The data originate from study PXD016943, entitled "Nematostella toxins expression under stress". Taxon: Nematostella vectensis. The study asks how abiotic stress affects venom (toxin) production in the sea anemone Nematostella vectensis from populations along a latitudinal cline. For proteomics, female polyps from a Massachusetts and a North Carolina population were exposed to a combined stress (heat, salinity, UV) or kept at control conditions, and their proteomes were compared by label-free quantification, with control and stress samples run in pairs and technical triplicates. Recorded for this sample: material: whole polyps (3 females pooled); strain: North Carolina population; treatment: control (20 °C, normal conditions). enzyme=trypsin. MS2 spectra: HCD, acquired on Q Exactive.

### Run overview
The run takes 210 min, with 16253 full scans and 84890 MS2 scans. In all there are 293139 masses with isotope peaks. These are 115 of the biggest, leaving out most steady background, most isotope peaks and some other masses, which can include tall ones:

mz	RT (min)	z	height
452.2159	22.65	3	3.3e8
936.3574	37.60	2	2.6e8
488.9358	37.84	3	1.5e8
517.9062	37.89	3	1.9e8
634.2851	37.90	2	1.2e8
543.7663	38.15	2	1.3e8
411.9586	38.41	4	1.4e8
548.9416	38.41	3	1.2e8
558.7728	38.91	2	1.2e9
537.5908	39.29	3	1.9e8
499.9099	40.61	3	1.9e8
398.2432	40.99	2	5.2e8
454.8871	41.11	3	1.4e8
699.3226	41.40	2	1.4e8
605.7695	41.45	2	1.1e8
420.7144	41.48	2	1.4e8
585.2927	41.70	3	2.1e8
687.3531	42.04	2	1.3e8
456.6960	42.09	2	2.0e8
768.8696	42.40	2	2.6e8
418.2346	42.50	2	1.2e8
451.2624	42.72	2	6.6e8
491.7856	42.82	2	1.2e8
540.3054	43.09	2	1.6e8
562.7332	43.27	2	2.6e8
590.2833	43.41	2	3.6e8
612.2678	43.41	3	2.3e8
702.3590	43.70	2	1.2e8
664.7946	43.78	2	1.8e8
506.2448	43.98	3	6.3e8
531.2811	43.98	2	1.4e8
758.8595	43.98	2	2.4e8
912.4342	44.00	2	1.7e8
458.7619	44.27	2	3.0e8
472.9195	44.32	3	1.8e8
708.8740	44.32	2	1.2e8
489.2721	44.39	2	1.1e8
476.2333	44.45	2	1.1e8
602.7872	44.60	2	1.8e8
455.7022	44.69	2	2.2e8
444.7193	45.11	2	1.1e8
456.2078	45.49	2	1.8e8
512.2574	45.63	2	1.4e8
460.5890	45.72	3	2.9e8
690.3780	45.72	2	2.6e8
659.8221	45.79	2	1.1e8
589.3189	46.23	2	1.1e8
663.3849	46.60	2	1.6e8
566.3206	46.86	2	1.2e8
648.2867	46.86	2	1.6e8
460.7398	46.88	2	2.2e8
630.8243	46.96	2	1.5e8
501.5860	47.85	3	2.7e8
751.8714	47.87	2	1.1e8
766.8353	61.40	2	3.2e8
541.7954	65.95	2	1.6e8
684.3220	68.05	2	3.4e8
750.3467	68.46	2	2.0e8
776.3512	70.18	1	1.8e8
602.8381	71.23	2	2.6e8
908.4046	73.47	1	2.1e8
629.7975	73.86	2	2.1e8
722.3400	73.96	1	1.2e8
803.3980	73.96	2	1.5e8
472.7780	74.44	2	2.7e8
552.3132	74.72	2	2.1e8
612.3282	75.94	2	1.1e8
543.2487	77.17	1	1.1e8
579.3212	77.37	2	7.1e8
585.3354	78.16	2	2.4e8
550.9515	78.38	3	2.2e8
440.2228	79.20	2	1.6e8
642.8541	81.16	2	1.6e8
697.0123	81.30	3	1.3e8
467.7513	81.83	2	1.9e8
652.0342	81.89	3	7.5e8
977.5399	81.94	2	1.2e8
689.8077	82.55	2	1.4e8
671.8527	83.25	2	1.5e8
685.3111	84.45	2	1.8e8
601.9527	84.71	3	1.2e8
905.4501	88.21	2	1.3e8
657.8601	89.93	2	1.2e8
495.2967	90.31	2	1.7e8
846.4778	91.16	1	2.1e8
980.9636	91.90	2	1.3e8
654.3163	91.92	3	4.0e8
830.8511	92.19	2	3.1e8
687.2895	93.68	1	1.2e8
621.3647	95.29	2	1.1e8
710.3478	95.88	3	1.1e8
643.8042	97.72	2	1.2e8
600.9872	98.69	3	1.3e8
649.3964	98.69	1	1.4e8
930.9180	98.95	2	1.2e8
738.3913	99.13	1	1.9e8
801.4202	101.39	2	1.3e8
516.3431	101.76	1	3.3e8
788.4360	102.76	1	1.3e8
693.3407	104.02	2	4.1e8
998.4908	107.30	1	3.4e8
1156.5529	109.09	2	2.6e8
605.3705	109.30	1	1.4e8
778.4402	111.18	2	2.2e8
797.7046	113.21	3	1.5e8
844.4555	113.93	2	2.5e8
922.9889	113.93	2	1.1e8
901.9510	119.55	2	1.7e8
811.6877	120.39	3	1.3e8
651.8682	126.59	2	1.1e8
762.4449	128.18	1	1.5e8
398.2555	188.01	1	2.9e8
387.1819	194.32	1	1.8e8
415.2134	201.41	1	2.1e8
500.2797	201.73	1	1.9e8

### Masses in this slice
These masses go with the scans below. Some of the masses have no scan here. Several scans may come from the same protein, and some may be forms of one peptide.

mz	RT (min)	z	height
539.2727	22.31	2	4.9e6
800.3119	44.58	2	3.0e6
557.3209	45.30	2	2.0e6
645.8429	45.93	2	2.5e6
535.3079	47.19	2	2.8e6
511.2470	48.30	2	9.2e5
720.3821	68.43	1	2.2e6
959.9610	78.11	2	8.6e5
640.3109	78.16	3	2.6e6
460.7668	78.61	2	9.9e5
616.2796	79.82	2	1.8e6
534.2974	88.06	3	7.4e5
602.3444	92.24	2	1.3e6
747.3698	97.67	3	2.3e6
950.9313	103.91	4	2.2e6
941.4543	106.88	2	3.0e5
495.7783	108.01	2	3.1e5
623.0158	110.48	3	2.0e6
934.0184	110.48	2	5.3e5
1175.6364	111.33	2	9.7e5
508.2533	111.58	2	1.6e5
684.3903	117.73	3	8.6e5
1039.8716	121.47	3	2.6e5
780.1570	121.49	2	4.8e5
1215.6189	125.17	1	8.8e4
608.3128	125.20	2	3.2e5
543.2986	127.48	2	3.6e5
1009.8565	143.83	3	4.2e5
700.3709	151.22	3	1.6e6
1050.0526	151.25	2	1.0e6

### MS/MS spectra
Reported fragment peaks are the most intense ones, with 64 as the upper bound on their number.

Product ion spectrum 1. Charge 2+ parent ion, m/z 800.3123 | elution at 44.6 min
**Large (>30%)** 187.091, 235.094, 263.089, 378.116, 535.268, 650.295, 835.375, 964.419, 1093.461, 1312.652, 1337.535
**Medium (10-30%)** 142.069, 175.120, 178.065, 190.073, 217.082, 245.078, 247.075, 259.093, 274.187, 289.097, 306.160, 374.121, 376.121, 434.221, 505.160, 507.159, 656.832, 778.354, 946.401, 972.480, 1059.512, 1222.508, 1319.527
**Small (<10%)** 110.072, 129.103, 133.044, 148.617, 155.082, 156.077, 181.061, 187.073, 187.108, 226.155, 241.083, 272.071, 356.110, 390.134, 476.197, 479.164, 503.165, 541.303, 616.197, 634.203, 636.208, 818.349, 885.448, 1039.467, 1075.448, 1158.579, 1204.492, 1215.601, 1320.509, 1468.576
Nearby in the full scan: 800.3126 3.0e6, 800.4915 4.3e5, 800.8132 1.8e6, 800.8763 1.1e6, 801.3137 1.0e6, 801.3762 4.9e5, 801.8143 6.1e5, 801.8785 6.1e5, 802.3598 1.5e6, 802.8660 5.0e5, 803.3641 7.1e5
Candidates, best first: {"MMDEEEGQDTQMR": "99%"}
Annotation:
* 175.12 = y1
* 306.16 = y2
* 434.22 = y3
* 535.27 = y4
* 650.30 = y5
* 778.35 = y6
* 835.38 = y7
* 964.42 = y8
* 1093.46 = y9
* 1222.51 = y10
* 1337.54 = y11
* 1468.58 = y12
* 263.09 = b2
* 378.12 = b3
* 507.16 = b4
* 636.21 = b5
* 818.35 = y7-NH3
* 946.40 = y8-H2O
* 1075.45 = y9-H2O
* 1204.49 = y10-H2O
* 1319.53 = y11-H2O
* 1320.51 = y11-NH3
* 245.08 = b2-H2O
* 235.09 = a2
* 479.16 = a4
* 187.07 = internal EG
* 217.08 = internal DT
* 241.08 = internal EE-H2O
* 247.08 = internal MD
* 259.09 = internal EE
* 356.11 = internal DEE-H2O
* 374.12 = internal DEE
* 376.12 = internal MDE
* 503.17 = internal DEEE
* 505.16 = internal MDEE

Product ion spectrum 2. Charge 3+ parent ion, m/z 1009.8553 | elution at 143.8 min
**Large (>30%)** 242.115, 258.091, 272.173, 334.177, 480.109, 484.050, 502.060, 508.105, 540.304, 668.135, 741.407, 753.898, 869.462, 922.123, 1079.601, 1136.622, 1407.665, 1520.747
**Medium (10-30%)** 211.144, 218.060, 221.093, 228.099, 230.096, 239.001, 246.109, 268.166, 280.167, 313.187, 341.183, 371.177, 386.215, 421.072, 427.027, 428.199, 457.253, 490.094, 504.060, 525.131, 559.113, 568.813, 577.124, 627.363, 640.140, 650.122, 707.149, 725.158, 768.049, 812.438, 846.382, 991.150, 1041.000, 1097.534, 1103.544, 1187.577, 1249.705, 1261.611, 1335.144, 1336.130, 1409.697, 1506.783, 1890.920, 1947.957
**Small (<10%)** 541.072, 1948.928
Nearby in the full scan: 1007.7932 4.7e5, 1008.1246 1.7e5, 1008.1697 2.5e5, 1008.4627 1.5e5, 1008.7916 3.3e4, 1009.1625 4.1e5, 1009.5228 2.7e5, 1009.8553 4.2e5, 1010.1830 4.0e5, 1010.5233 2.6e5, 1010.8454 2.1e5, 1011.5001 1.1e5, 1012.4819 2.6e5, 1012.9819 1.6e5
Candidates, best first: {"GYILEVFDGHFELPC(cam)LGPIGANGLANPR isolated at M+1": "99%"}
Annotation:
* 272.17 = y2
* 386.22 = y3
* 457.25 = y4
* 627.36 = y6
* 741.41 = y7
* 812.44 = y8
* 869.46 = y9
* 1079.60 = y11
* 540.30 = y11^2
* 1136.62 = y12
* 568.81 = y12^2
* 1249.71 = y13
* 1506.78 = y15
* 753.90 = y15^2
* 221.09 = b2
* 334.18 = b3
* 1407.67 = b12
* 1520.75 = b13
* 1890.92 = b16
* 211.14 = internal LP
* 230.10 = internal PC(cam)-CO
* 258.09 = internal PC(cam)
* 268.17 = internal LGP
* 371.18 = internal LPC(cam)
* 428.20 = internal PC(cam)LG

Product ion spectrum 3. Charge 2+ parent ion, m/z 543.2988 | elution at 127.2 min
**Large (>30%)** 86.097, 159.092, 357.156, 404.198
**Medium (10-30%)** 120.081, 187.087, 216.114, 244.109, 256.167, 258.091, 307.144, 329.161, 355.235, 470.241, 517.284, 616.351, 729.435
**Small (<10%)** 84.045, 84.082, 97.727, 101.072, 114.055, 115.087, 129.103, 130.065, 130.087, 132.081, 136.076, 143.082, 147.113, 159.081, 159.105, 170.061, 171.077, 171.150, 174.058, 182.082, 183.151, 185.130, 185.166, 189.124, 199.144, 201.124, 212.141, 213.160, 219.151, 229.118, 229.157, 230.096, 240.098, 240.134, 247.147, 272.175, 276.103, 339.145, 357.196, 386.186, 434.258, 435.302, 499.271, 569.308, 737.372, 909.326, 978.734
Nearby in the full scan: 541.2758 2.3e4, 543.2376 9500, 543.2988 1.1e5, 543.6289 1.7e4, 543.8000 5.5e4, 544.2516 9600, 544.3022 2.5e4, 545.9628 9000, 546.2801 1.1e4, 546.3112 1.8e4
Candidates, best first: {"(ac)-AGWIVIPC(cam)K": "99%"}
Annotation:
* 147.11 = y1
* 307.14 = y2
* 404.20 = y3
* 517.28 = y4
* 616.35 = y5
* 729.44 = y6
* 114.06 = b1
* 171.08 = b2
* 357.16 = b3
* 470.24 = b4
* 569.31 = b5
* 129.10 = y1-H2O
* 130.09 = y1-NH3
* 386.19 = y3-H2O
* 499.27 = y4-H2O
* 339.15 = b3-H2O
* 143.08 = a2
* 329.16 = a3
* 185.17 = internal IV-CO
* 213.16 = internal IV
* 216.11 = internal GW-CO
* 230.10 = internal PC(cam)-CO
* 244.11 = internal GW
* 258.09 = internal PC(cam)
* 357.20 = internal GWI
* 84.08 = imm. K-NH3
* 86.10 = imm. L/I
* 159.09 = imm. W

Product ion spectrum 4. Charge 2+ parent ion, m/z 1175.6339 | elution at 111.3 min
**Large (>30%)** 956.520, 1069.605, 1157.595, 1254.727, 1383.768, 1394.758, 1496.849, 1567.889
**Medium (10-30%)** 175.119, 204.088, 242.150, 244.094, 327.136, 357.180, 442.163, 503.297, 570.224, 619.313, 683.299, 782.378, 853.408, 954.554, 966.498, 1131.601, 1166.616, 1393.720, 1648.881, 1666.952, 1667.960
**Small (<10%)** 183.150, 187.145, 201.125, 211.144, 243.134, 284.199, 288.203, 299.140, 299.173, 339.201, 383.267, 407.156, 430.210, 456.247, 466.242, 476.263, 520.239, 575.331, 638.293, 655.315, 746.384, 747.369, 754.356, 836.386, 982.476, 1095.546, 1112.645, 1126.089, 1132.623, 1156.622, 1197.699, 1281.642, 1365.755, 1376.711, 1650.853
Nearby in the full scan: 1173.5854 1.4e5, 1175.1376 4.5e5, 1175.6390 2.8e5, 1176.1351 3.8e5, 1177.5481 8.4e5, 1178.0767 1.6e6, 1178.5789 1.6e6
Candidates, best first: {"YYDQLVAIEGKLPINESQIR isolated at M+1": "99%"}
Annotation:
* 175.12 = y1
* 288.20 = y2
* 503.30 = y4
* 746.38 = y6
* 956.52 = y8
* 1069.61 = y9
* 1197.70 = y10
* 1254.73 = y11
* 1383.77 = y12
* 1496.85 = y13
* 1567.89 = y14
* 1666.95 = y15
* 954.55 = y17^2
* 327.14 = b2
* 442.16 = b3
* 570.22 = b4
* 683.30 = b5
* 782.38 = b6
* 853.41 = b7
* 966.50 = b8
* 1095.55 = b9
* 1365.76 = y12-H2O
* 836.39 = b7-NH3
* 1376.71 = b12-NH3
* 299.14 = a2
* 655.32 = a5
* 1166.62 = precursor-NH3^2
* 183.15 = internal LP-CO
* 211.14 = internal LP
* 242.15 = internal QL
* 243.13 = internal IE
* 244.09 = internal DQ
* 284.20 = internal LVA
* 357.18 = internal DQL
* 407.16 = internal YDQ
* 456.25 = internal DQLV
* 520.24 = internal YDQL
* 1667.96 = y15 13C

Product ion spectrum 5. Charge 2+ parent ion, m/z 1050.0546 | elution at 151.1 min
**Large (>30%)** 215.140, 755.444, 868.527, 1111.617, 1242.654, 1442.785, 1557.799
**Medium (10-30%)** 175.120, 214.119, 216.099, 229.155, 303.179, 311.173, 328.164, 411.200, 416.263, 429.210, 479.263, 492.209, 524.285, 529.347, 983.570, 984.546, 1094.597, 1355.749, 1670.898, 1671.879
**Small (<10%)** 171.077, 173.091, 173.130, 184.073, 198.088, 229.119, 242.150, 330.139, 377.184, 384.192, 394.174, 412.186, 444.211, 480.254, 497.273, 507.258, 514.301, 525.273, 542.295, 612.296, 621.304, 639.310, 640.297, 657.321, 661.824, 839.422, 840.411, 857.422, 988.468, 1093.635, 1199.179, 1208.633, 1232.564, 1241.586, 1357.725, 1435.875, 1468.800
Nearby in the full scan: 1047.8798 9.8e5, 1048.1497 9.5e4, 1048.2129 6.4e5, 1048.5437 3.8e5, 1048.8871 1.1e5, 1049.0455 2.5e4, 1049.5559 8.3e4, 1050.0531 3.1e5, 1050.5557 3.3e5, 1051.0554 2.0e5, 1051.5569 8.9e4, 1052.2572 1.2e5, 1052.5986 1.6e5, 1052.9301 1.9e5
Candidates, best first: {"GGVNTIDSLMQDLPELLQR": "99%"}
Annotation:
* 175.12 = y1
* 303.18 = y2
* 416.26 = y3
* 529.35 = y4
* 755.44 = y6
* 868.53 = y7
* 1111.62 = y9
* 1242.65 = y10
* 1355.75 = y11
* 1442.79 = y12
* 1557.80 = y13
* 1670.90 = y14
* 214.12 = b3
* 328.16 = b4
* 429.21 = b5
* 542.30 = b6
* 657.32 = b7
* 988.47 = b10
* 1094.60 = y9-NH3
* 411.20 = b5-H2O
* 412.19 = b5-NH3
* 524.29 = b6-H2O
* 525.27 = b6-NH3
* 639.31 = b7-H2O
* 640.30 = b7-NH3
* 839.42 = b9-H2O
* 840.41 = b9-NH3
* 514.30 = a6
* 198.09 = internal NT-H2O
* 215.14 = internal TI
* 216.10 = internal NT
* 229.12 = internal ID
* 242.15 = internal LQ
* 444.21 = internal NTID

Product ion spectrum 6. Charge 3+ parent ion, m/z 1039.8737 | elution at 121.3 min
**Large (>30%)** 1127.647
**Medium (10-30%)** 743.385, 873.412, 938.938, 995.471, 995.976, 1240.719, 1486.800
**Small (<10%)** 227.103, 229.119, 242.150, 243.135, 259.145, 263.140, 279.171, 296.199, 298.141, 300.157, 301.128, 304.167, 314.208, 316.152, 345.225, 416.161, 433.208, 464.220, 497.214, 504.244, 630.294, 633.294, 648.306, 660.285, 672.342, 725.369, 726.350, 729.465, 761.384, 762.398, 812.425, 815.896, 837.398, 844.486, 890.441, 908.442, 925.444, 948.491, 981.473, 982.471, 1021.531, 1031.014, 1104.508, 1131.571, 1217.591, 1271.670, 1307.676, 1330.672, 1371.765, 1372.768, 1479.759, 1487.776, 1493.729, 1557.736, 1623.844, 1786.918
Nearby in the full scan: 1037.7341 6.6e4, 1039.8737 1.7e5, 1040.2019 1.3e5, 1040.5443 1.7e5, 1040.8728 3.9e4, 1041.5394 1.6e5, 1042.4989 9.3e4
Candidates, best first: {"GFVEAEKDNNLIYHDMIPSVDTLAVIGR isolated at M+1": "99%"}
Annotation:
* 345.23 = y3
* 729.47 = y7
* 844.49 = y8
* 1127.65 = y11
* 1240.72 = y12
* 1371.77 = y13
* 1486.80 = y14
* 1623.84 = y15
* 812.43 = y15^2
* 1786.92 = y16
* 304.17 = b3
* 433.21 = b4
* 504.24 = b5
* 633.29 = b6
* 761.38 = b7
* 1104.51 = b10
* 1217.59 = b11
* 1330.67 = b12
* 1493.73 = b13
* 815.90 = b14^2
* 873.41 = b15^2
* 938.94 = b16^2
* 995.47 = b17^2
* 743.39 = b7-H2O
* 229.12 = internal VE
* 298.14 = internal VDT-H2O
* 300.16 = internal VEA
* 301.13 = internal YH
* 316.15 = internal VDT
* 995.98 = b17^2 13C
* 1372.77 = y13 13C

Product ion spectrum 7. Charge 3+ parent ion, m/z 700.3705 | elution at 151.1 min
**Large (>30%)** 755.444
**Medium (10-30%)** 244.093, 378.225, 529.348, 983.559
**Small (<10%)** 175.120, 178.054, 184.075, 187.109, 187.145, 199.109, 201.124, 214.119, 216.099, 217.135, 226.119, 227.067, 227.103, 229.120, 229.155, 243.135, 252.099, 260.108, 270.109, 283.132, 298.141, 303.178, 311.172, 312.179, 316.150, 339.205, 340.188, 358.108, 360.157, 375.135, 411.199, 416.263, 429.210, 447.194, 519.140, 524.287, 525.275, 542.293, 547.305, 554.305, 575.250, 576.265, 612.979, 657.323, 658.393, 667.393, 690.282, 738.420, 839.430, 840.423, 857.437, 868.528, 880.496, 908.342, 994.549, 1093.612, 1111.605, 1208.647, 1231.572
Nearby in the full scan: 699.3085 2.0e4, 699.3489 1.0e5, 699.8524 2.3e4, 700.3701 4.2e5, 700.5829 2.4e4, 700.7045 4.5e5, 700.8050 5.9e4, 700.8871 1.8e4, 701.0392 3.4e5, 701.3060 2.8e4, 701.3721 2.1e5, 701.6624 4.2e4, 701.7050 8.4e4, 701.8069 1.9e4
The same neutral mass as scan 5, at another charge and at about the same time. Shared peaks include scan 5's b7, y1, y2, y3, y4, y6, y7 and y9.
Candidates, best first: {"GGVNTIDSLMQDLPELLQR": "99%"}
Annotation:
* 175.12 = y1
* 303.18 = y2
* 416.26 = y3
* 529.35 = y4
* 658.39 = y5
* 755.44 = y6
* 378.23 = y6^2
* 868.53 = y7
* 983.56 = y8
* 1111.61 = y9
* 214.12 = b3
* 429.21 = b5
* 542.29 = b6
* 657.32 = b7
* 857.44 = b9
* 1231.57 = b12
* 738.42 = y6-NH3
* 1093.61 = y9-H2O
* 547.31 = y9-H2O^2
* 411.20 = b5-H2O
* 524.29 = b6-H2O
* 525.28 = b6-NH3
* 839.43 = b9-H2O
* 840.42 = b9-NH3
* 199.11 = internal PE-CO
* 201.12 = internal SL
* 216.10 = internal NT
* 227.10 = internal PE
* 229.12 = internal ID
* 243.14 = internal EL
* 244.09 = internal QD
* 260.11 = internal MQ
* 298.14 = internal IDS-H2O
* 316.15 = internal IDS
* 340.19 = internal LPE
* 375.14 = internal MQD
* 447.19 = internal DSLM

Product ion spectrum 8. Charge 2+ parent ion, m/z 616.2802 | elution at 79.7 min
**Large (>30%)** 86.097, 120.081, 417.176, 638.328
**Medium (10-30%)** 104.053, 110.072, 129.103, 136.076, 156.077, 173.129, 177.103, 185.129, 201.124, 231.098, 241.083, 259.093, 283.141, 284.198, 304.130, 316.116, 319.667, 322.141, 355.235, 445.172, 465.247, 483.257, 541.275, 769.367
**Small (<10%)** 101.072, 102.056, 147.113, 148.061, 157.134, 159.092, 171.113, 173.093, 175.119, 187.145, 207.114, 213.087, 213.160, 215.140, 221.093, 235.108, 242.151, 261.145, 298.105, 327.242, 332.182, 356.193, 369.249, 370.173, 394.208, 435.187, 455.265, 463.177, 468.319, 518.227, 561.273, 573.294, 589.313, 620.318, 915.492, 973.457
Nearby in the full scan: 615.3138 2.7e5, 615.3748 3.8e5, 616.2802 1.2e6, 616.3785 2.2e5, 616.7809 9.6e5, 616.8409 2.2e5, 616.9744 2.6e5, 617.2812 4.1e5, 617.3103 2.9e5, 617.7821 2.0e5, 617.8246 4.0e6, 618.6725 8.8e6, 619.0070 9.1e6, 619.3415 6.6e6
Candidates, best first: {"EEGFMPGGASLH": "99%"}
Annotation:
* 156.08 = y1
* 356.19 = y3
* 541.28 = y6
* 638.33 = y7
* 319.67 = y7^2
* 769.37 = y8
* 973.46 = y10
* 259.09 = b2
* 316.12 = b3
* 620.32 = y7-H2O
* 241.08 = b2-H2O
* 298.11 = b3-H2O
* 445.17 = b4-H2O
* 102.06 = a1
* 231.10 = a2
* 173.13 = internal SL-CO
* 201.12 = internal SL
* 283.14 = internal PGGA
* 370.17 = internal PGGAS
* 483.26 = internal PGGASL
* 86.10 = imm. L/I
* 104.05 = imm. M
* 110.07 = imm. H
* 120.08 = imm. F

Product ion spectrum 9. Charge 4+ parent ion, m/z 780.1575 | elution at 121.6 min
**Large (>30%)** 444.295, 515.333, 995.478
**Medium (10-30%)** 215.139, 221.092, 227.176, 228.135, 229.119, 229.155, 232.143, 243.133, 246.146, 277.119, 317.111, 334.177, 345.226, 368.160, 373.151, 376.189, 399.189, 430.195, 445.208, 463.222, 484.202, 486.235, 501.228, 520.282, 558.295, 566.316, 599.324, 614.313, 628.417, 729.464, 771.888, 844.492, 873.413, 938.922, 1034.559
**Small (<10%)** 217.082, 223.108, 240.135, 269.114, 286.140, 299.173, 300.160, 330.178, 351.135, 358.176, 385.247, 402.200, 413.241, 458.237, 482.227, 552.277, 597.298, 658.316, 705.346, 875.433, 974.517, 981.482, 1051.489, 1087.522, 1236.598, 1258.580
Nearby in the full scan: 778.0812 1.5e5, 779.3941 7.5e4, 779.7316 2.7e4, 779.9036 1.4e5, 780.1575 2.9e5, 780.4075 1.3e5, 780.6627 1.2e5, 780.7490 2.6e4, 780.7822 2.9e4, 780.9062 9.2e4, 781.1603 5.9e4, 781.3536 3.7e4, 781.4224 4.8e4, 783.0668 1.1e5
Candidates, best first: {"GFVEAEKDNNLIYHDMIPSVDTLAVIGR isolated at M+1": "90%"}
Annotation:
* 232.14 = y2
* 345.23 = y3
* 444.30 = y4
* 515.33 = y5
* 628.42 = y6
* 729.46 = y7
* 844.49 = y8
* 873.41 = b15^2
* 995.48 = b17^2
* 1087.52 = b19^2
* 486.24 = b5-H2O
* 430.20 = b8-NH3^2
* 358.18 = internal KDN
* 376.19 = internal FVE
* 385.25 = internal TLAV
* 399.19 = internal PSVD

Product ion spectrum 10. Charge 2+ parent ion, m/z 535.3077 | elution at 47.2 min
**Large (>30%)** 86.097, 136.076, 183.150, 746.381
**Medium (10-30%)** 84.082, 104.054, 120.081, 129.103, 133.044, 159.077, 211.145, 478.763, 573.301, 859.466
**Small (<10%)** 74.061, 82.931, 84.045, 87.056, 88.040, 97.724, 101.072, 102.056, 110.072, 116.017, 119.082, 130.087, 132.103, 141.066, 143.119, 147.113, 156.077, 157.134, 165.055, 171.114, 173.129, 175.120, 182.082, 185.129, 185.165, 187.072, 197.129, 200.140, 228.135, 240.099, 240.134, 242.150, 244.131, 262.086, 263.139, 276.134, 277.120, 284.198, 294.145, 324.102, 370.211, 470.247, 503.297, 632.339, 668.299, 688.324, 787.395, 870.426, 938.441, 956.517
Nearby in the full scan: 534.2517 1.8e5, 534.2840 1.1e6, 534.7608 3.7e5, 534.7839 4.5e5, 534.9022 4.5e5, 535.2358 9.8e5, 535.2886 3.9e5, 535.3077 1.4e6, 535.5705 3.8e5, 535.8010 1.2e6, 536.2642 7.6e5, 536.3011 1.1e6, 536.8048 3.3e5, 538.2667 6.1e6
Candidates, best first: {"LPINESQIR": "99%"}
Annotation:
* 175.12 = y1
* 503.30 = y4
* 632.34 = y5
* 746.38 = y6
* 859.47 = y7
* 956.52 = y8
* 478.76 = y8^2
* 211.15 = b2
* 470.25 = y8-NH3^2
* 183.15 = a2
* 200.14 = internal IN-CO
* 228.14 = internal IN
* 242.15 = internal QI
* 84.05 = imm. E-H2O
* 86.10 = imm. L/I
* 87.06 = imm. N
* 101.07 = imm. Q
* 102.06 = imm. E

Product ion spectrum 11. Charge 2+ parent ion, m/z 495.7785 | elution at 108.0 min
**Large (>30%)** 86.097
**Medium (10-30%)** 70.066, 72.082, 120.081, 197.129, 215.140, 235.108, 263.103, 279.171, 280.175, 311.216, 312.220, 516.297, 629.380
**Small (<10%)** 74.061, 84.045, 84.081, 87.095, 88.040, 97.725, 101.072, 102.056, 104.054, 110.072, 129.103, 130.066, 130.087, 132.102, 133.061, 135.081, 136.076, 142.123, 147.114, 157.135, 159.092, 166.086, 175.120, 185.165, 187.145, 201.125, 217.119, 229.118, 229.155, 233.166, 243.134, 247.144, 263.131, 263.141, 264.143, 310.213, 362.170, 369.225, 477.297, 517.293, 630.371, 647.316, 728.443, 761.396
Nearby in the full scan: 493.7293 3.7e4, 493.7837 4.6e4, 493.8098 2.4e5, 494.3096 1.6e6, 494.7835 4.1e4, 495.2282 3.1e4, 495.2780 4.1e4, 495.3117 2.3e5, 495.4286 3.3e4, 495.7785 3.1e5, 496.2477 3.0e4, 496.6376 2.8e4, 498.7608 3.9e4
Candidates, best first: {"DFVIFPPR": "98%"}
Annotation:
* 175.12 = y1
* 369.23 = y3
* 516.30 = y4
* 629.38 = y5
* 728.44 = y6
* 263.10 = b2
* 362.17 = b3
* 88.04 = a1
* 235.11 = a2
* 247.14 = internal FV
* 70.07 = imm. P
* 72.08 = imm. V
* 86.10 = imm. L/I
* 120.08 = imm. F

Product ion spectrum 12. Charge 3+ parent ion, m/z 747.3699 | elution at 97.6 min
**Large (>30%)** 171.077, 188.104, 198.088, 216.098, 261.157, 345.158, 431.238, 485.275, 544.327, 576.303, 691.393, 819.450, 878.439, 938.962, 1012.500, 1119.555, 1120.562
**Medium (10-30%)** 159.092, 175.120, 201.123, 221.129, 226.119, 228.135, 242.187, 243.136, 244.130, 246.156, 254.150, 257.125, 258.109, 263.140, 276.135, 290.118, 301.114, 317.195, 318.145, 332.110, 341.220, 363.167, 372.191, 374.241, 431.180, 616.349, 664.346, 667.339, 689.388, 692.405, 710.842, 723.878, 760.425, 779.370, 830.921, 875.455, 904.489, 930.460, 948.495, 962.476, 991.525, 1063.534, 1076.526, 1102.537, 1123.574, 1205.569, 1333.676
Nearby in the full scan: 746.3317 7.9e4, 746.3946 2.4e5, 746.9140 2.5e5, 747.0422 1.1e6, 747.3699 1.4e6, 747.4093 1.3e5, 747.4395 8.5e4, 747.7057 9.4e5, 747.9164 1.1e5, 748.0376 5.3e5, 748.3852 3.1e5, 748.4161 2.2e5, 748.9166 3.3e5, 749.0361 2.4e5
Candidates, best first: {"NTFSEDVLKENSDAISDLNK isolated at M+1": "99%"}
Annotation:
* 261.16 = y2
* 374.24 = y3
* 576.30 = y5
* 689.39 = y6
* 760.43 = y7
* 875.46 = y8
* 962.48 = y9
* 1076.53 = y10
* 1205.57 = y11
* 1333.68 = y12
* 667.34 = y12^2
* 723.88 = y13^2
* 830.92 = y15^2
* 938.96 = y17^2
* 1012.50 = y18^2
* 216.10 = b2
* 363.17 = b3
* 244.13 = y2-NH3
* 930.46 = y17-NH3^2
* 198.09 = b2-H2O
* 345.16 = b3-H2O
* 188.10 = a2
* 201.12 = internal IS
* 228.14 = internal LN
* 242.19 = internal LK
* 332.11 = internal SED
* 372.19 = internal KEN
* 431.18 = internal SEDV
* 485.28 = internal LKEN

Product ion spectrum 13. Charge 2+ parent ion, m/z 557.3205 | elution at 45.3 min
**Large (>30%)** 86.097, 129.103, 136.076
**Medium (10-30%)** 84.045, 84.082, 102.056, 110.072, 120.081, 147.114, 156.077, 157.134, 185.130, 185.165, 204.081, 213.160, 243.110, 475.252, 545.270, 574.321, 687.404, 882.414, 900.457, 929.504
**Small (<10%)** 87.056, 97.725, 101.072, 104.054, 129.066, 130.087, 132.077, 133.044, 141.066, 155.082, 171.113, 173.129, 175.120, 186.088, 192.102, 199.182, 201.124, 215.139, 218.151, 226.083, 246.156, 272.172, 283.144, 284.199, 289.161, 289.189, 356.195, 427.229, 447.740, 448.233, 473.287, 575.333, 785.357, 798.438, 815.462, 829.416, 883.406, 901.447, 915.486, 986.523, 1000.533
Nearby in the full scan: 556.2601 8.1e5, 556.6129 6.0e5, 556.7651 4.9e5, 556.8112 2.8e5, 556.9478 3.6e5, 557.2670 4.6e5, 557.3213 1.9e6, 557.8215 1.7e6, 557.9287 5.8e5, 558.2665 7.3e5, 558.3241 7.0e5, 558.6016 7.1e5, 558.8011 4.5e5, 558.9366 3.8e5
Candidates, best first: {"LANQLVGEAAK": "99%"}
Annotation:
* 147.11 = y1
* 218.15 = y2
* 289.19 = y3
* 475.25 = y5
* 574.32 = y6
* 687.40 = y7
* 815.46 = y8
* 929.50 = y9
* 1000.53 = y10
* 185.13 = b2
* 427.23 = b4
* 129.10 = y1-H2O
* 130.09 = y1-NH3
* 201.12 = y2-NH3
* 798.44 = y8-NH3
* 157.13 = a2
* 356.20 = internal NQL
* 84.05 = imm. E-H2O
* 84.08 = imm. K-NH3
* 86.10 = imm. L/I
* 87.06 = imm. N
* 101.07 = imm. Q
* 102.06 = imm. E

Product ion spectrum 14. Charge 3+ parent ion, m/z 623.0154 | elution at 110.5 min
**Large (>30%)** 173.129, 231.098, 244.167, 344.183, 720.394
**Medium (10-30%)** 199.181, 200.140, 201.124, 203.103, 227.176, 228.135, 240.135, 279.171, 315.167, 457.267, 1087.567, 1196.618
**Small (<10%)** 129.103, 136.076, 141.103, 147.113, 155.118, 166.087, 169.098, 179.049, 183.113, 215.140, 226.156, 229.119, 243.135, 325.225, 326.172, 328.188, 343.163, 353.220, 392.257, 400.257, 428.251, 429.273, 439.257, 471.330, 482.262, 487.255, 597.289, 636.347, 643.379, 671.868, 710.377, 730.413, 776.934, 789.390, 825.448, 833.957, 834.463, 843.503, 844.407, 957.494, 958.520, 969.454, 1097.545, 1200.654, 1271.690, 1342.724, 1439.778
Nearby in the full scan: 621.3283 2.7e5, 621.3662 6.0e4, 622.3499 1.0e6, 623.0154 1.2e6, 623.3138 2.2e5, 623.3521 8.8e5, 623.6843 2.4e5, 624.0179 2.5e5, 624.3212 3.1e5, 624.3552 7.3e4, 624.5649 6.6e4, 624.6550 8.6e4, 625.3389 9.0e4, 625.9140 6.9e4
Candidates, best first: {"SLNLPAAIEDLSGDKVPK": "99%"}
Annotation:
* 147.11 = y1
* 244.17 = y2
* 471.33 = y4
* 643.38 = y6
* 730.41 = y7
* 843.50 = y8
* 958.52 = y9
* 1087.57 = y10
* 1200.65 = y11
* 1271.69 = y12
* 636.35 = y12^2
* 1342.72 = y13
* 671.87 = y13^2
* 1439.78 = y14
* 720.39 = y14^2
* 776.93 = y15^2
* 833.96 = y16^2
* 201.12 = b2
* 315.17 = b3
* 428.25 = b4
* 129.10 = y1-H2O
* 226.16 = y2-H2O
* 325.23 = y3-H2O
* 825.45 = y16-NH3^2
* 183.11 = b2-H2O
* 173.13 = a2
* 400.26 = a4
* 240.14 = internal PAA
* 353.22 = internal LPAA
* 482.26 = internal PAAIE
* 597.29 = internal PAAIED
* 834.46 = y16^2 13C

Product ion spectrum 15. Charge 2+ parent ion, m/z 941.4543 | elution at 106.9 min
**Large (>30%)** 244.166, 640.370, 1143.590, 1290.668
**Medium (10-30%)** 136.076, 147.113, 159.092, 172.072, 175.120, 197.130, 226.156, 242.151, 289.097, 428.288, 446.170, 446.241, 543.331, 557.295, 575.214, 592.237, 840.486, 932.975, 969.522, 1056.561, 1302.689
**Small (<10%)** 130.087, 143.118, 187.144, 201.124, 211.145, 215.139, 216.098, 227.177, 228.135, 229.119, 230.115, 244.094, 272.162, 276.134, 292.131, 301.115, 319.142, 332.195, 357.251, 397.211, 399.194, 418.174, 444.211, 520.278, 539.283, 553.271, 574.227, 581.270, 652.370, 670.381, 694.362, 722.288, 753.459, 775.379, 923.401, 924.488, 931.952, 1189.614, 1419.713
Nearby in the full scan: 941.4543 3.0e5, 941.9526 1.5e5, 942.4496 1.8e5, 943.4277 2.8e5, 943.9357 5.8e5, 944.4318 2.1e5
Candidates, best first: {"SGFGNEFSSESLPDALPK": "99%"}
Annotation:
* 147.11 = y1
* 244.17 = y2
* 357.25 = y3
* 428.29 = y4
* 640.37 = y6
* 753.46 = y7
* 840.49 = y8
* 969.52 = y9
* 1056.56 = y10
* 1143.59 = y11
* 1290.67 = y12
* 1419.71 = y13
* 292.13 = b3
* 592.24 = b6
* 130.09 = y1-NH3
* 226.16 = y2-H2O
* 446.17 = b5-NH3
* 574.23 = b6-H2O
* 575.21 = b6-NH3
* 722.29 = b7-NH3
* 172.07 = internal GN
* 201.12 = internal SL
* 211.15 = internal LP
* 216.10 = internal NE-CO
* 244.09 = internal NE
* 301.12 = internal GNE
* 319.14 = internal FGN
* 397.21 = internal LPDA

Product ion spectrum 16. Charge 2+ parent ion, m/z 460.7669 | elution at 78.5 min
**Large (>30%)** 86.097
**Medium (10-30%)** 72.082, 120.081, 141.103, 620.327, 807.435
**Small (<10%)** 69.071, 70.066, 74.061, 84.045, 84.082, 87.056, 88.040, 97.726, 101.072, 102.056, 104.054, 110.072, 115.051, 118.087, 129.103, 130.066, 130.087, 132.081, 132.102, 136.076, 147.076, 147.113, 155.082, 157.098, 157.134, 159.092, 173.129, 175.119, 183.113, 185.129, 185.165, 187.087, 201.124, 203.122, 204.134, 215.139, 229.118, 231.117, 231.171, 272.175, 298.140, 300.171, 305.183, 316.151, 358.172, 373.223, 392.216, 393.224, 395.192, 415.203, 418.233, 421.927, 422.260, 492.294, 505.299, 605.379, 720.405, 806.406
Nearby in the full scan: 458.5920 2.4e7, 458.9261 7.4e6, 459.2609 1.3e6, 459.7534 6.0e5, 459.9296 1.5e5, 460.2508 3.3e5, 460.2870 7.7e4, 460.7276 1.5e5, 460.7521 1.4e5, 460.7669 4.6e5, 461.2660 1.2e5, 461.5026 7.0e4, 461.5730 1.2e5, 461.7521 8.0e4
Candidates, best first: {"ISDLVFAR": "99%"}
Annotation:
* 175.12 = y1
* 393.22 = y3
* 492.29 = y4
* 605.38 = y5
* 720.41 = y6
* 807.44 = y7
* 201.12 = b2
* 316.15 = b3
* 183.11 = b2-H2O
* 298.14 = b3-H2O
* 173.13 = a2
* 229.12 = internal DL
* 72.08 = imm. V
* 86.10 = imm. L/I
* 88.04 = imm. D
* 120.08 = imm. F

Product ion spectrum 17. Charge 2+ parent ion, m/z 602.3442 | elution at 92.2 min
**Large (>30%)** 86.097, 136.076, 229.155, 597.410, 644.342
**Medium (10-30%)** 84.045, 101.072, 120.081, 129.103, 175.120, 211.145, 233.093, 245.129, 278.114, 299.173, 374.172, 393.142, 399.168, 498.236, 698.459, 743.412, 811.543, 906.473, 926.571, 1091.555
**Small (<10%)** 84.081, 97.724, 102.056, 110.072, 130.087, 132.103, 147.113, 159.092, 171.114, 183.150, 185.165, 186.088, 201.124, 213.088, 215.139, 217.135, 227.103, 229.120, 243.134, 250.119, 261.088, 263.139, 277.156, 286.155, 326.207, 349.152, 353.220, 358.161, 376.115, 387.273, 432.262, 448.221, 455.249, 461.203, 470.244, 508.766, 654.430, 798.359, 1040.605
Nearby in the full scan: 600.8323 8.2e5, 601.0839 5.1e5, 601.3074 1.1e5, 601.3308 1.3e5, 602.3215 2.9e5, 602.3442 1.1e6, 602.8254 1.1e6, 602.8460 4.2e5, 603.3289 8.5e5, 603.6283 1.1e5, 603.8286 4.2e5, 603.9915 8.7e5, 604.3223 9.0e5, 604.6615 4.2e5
Candidates, best first: {"YNDLTPILVR": "99%"}
Annotation:
* 175.12 = y1
* 387.27 = y3
* 597.41 = y5
* 698.46 = y6
* 811.54 = y7
* 926.57 = y8
* 1040.61 = y9
* 278.11 = b2
* 393.14 = b3
* 261.09 = b2-NH3
* 376.12 = b3-NH3
* 250.12 = a2
* 183.15 = internal PI-CO
* 201.12 = internal DL-CO
* 211.15 = internal PI
* 215.14 = internal LT
* 229.12 = internal DL
* 86.10 = imm. L/I
* 136.08 = imm. Y

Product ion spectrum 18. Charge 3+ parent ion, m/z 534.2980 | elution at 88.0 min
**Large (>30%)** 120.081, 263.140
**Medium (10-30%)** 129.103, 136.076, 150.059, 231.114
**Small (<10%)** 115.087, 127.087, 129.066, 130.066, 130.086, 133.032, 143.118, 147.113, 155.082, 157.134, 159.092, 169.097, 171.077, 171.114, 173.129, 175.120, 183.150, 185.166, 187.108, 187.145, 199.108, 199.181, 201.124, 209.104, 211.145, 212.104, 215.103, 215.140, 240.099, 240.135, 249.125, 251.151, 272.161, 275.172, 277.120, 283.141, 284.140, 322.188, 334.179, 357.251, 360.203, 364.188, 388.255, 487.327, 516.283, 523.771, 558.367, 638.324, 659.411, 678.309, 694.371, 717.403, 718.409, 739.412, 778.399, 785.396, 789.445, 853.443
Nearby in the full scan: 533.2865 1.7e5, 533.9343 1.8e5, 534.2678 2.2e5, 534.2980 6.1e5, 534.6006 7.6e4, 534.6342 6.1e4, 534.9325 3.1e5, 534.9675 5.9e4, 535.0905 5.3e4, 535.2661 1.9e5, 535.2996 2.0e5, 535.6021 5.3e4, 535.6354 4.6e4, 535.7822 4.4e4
Candidates, best first: {"QQLEKEWTAVLGAK": "90%"}
Annotation:
* 147.11 = y1
* 275.17 = y3
* 388.26 = y4
* 487.33 = y5
* 558.37 = y6
* 659.41 = y7
* 129.10 = y1-H2O
* 130.09 = y1-NH3
* 201.12 = y2-NH3
* 240.10 = b2-NH3
* 159.09 = imm. W

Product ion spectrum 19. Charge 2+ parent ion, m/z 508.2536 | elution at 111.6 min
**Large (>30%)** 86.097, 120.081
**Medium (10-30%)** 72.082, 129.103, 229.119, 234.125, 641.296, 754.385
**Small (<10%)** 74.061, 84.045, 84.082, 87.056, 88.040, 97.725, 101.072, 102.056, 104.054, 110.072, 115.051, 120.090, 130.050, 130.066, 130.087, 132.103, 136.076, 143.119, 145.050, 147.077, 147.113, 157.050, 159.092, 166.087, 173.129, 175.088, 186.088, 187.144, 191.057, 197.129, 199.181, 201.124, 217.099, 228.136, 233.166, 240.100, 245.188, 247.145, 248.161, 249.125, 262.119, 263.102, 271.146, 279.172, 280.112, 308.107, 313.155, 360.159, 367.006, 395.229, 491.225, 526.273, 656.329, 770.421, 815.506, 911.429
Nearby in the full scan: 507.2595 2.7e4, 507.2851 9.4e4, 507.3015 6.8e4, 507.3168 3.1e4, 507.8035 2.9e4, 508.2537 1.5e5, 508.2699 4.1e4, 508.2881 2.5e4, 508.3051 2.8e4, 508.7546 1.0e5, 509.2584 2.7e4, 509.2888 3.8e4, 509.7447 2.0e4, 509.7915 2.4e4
Candidates, best first: {"NFIDMFTK": "99%"}
Annotation:
* 147.11 = y1
* 248.16 = y2
* 395.23 = y3
* 526.27 = y4
* 641.30 = y5
* 754.39 = y6
* 262.12 = b2
* 129.10 = y1-H2O
* 130.09 = y1-NH3
* 87.06 = a1
* 234.13 = a2
* 201.12 = internal ID-CO
* 229.12 = internal ID
* 249.13 = internal FT
* 360.16 = internal IDM
* 74.06 = imm. T
* 84.08 = imm. K-NH3
* 86.10 = imm. L/I
* 88.04 = imm. D
* 104.05 = imm. M
* 120.08 = imm. F

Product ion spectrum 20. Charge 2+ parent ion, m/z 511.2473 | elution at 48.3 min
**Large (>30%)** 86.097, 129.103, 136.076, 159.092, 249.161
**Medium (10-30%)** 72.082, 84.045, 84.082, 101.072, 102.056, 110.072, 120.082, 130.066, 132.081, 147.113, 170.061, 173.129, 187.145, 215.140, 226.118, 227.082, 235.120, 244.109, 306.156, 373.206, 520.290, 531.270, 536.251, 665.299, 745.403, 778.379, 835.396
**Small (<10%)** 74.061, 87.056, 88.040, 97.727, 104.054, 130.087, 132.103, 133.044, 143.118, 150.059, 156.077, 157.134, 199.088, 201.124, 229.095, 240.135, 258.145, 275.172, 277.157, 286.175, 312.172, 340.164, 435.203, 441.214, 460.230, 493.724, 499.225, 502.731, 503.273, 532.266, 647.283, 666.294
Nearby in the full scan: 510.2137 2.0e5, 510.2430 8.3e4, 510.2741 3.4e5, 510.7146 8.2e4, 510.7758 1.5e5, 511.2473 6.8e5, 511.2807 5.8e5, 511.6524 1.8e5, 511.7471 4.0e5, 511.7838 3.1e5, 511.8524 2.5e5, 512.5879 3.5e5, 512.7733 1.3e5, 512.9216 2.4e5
Candidates, best first: {"WGLETC(cam)QK": "99%"}
Annotation:
* 147.11 = y1
* 275.17 = y2
* 435.20 = y3
* 536.25 = y4
* 665.30 = y5
* 778.38 = y6
* 835.40 = y7
* 244.11 = b2
* 129.10 = y1-H2O
* 130.09 = y1-NH3
* 258.15 = y2-NH3
* 647.28 = y5-H2O
* 502.73 = precursor-NH3^2
* 74.06 = imm. T
* 84.05 = imm. E-H2O
* 84.08 = imm. K-NH3
* 86.10 = imm. L/I
* 101.07 = imm. Q
* 102.06 = imm. E
* 133.04 = imm. C(cam)
* 159.09 = imm. W

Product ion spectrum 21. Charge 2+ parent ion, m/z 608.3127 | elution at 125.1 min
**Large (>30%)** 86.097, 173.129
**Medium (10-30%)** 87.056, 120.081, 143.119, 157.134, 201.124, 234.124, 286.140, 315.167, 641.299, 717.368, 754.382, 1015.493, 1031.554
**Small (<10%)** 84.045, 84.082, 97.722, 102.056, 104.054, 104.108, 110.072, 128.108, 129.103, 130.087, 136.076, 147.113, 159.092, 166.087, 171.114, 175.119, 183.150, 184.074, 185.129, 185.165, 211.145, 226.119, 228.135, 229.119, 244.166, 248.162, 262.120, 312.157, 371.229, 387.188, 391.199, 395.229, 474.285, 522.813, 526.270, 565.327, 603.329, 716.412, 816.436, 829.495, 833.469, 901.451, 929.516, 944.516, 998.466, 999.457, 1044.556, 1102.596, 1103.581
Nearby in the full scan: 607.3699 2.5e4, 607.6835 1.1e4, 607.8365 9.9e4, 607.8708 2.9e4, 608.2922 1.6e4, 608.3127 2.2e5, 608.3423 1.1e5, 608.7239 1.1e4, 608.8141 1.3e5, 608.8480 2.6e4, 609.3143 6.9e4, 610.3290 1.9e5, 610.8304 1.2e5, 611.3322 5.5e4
Compared with scan 19, the neutral mass is about 200.12 Da heavier. The peaks in common include that scan's y1, y2, y3, y4, y5 and y6.
Candidates, best first: {"SINFIDMFTK": "99%"}
Annotation:
* 147.11 = y1
* 248.16 = y2
* 395.23 = y3
* 526.27 = y4
* 641.30 = y5
* 754.38 = y6
* 901.45 = y7
* 1015.49 = y8
* 201.12 = b2
* 315.17 = b3
* 129.10 = y1-H2O
* 130.09 = y1-NH3
* 998.47 = y8-NH3
* 173.13 = a2
* 228.14 = internal IN
* 229.12 = internal ID
* 234.12 = internal NF-CO
* 262.12 = internal NF
* 84.08 = imm. K-NH3
* 86.10 = imm. L/I
* 87.06 = imm. N
* 104.05 = imm. M
* 120.08 = imm. F

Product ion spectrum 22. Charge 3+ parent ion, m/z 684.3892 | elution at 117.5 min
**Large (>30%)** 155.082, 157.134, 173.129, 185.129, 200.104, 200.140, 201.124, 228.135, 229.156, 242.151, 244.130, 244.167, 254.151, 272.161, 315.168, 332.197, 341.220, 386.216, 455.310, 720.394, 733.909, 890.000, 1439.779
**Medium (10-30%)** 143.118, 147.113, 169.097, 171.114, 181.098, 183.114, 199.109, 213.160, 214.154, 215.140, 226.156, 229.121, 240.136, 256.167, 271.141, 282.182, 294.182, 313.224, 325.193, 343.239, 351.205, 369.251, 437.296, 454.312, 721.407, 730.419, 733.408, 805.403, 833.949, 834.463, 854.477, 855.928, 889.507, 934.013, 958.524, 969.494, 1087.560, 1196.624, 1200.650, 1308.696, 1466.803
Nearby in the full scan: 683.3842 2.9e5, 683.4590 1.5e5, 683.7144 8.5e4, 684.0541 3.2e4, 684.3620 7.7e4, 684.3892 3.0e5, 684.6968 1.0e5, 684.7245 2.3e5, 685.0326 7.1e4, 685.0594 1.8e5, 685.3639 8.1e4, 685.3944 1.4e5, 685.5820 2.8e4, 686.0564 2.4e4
Against scan 14, the neutral mass is about 184.12 Da heavier. Shared peaks include scan 14's y2, y7, y9, y10, y11, y14, y14^2 and y16^2.
Candidates, best first: {"LASLNLPAAIEDLSGDKVPK": "99%"}
Annotation:
* 147.11 = y1
* 244.17 = y2
* 343.24 = y3
* 730.42 = y7
* 958.52 = y9
* 1087.56 = y10
* 1200.65 = y11
* 1439.78 = y14
* 720.39 = y14^2
* 833.95 = y16^2
* 934.01 = y18^2
* 185.13 = b2
* 272.16 = b3
* 226.16 = y2-H2O
* 254.15 = b3-H2O
* 157.13 = a2
* 240.14 = internal PAA
* 256.17 = internal AAI
* 282.18 = internal LPA
* 315.17 = internal SLN
* 341.22 = internal LNL

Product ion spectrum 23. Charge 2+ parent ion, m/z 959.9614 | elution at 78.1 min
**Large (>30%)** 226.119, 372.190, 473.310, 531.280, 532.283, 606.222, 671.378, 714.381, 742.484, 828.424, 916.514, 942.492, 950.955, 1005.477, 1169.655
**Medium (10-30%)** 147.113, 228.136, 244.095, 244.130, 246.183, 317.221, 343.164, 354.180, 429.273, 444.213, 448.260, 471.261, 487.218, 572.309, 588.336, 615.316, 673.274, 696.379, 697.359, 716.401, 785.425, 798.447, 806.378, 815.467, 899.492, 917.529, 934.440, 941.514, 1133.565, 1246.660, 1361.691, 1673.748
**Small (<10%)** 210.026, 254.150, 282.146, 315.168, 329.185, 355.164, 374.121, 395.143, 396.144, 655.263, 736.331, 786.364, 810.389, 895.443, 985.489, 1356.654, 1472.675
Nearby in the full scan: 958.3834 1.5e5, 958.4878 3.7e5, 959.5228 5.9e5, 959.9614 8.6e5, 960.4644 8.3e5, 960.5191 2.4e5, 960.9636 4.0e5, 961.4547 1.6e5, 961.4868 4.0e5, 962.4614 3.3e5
Candidates, best first: {"EGIEEDLKAQQDDMAVK": "99%"}
Annotation:
* 147.11 = y1
* 246.18 = y2
* 317.22 = y3
* 448.26 = y4
* 806.38 = y7
* 934.44 = y8
* 1005.48 = y9
* 1133.57 = y10
* 1246.66 = y11
* 1361.69 = y12
* 810.39 = y14^2
* 895.44 = y16^2
* 673.27 = b6
* 786.36 = b7
* 985.49 = b9
* 1356.65 = b12
* 736.33 = b13^2
* 1673.75 = b15
* 615.32 = y11-NH3^2
* 282.15 = b3-H2O
* 655.26 = b6-H2O
* 950.96 = precursor-H2O^2
* 374.12 = internal EED

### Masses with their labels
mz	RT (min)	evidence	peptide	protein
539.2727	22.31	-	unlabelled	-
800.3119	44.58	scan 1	MMDEEEGQDTQMR	BRO1 domain-containing protein (A7RRP2)
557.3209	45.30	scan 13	LANQLVGEAAK	BRO1 domain-containing protein (A7RRP2)
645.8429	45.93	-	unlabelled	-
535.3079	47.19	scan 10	LPINESQIR	BRO1 domain-containing protein (A7RRP2)
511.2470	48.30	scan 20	WGLETC(cam)QK	Homogentisate 1,2-dioxygenase (A7RPG9)
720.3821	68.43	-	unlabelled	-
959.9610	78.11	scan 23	EGIEEDLKAQQDDMAVK	BRO1 domain-containing protein (A7RRP2)
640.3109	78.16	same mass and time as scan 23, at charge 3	EGIEEDLKAQQDDMAVK	BRO1 domain-containing protein (A7RRP2)
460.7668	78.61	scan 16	ISDLVFAR	BRO1 domain-containing protein (A7RRP2)
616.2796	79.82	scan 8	EEGFMPGGASLH	Homogentisate 1,2-dioxygenase (A7RPG9)
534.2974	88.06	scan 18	QQLEKEWTAVLGAK	BRO1 domain-containing protein (A7RRP2)
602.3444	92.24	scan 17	YNDLTPILVR	BRO1 domain-containing protein (A7RRP2)
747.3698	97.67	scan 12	NTFSEDVLKENSDAISDLNK isolated at M+1	BRO1 domain-containing protein (A7RRP2)
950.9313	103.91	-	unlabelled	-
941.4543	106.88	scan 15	SGFGNEFSSESLPDALPK	Homogentisate 1,2-dioxygenase (A7RPG9)
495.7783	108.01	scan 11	DFVIFPPR	Homogentisate 1,2-dioxygenase (A7RPG9)
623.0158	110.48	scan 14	SLNLPAAIEDLSGDKVPK	BRO1 domain-containing protein (A7RRP2)
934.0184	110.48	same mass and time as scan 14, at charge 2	SLNLPAAIEDLSGDKVPK	BRO1 domain-containing protein (A7RRP2)
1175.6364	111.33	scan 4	YYDQLVAIEGKLPINESQIR isolated at M+1	BRO1 domain-containing protein (A7RRP2)
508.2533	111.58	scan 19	NFIDMFTK	BRO1 domain-containing protein (A7RRP2)
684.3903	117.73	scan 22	LASLNLPAAIEDLSGDKVPK	BRO1 domain-containing protein (A7RRP2)
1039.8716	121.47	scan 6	GFVEAEKDNNLIYHDMIPSVDTLAVIGR isolated at M+1	BRO1 domain-containing protein (A7RRP2)
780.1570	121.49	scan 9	GFVEAEKDNNLIYHDMIPSVDTLAVIGR isolated at M+1	BRO1 domain-containing protein (A7RRP2)
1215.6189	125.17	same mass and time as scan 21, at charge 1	SINFIDMFTK	BRO1 domain-containing protein (A7RRP2)
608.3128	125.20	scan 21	SINFIDMFTK	BRO1 domain-containing protein (A7RRP2)
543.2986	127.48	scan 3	(ac)-AGWIVIPC(cam)K	BRO1 domain-containing protein (A7RRP2)
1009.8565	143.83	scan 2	GYILEVFDGHFELPC(cam)LGPIGANGLANPR isolated at M+1	Homogentisate 1,2-dioxygenase (A7RPG9)
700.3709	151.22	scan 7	GGVNTIDSLMQDLPELLQR	BRO1 domain-containing protein (A7RRP2)
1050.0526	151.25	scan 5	GGVNTIDSLMQDLPELLQR	BRO1 domain-containing protein (A7RRP2)

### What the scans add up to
- Scans 1, 3, 4, 5, 6, 7, 9, 10, 12, 13, 14, 16, 17, 18, 19, 21, 22 and 23: 16 peptides of BRO1 domain-containing protein (NEMVEDRAFT_v1g181204, A7RRP2). These scans cover residues 2-10, 27-46, 69-88, 235-248, 279-289, 307-334, 348-357, 396-415, 428-446, 457-469, 568-584, 679-688 and 693-700 of its 851 residues.
- Scans 2, 8, 11, 15 and 20: 5 peptides of Homogentisate 1,2-dioxygenase (NEMVEDRAFT_v1g239778, A7RPG9). These scans cover residues 8-25, 195-222, 310-317, 350-361 and 407-414 of its 435 residues.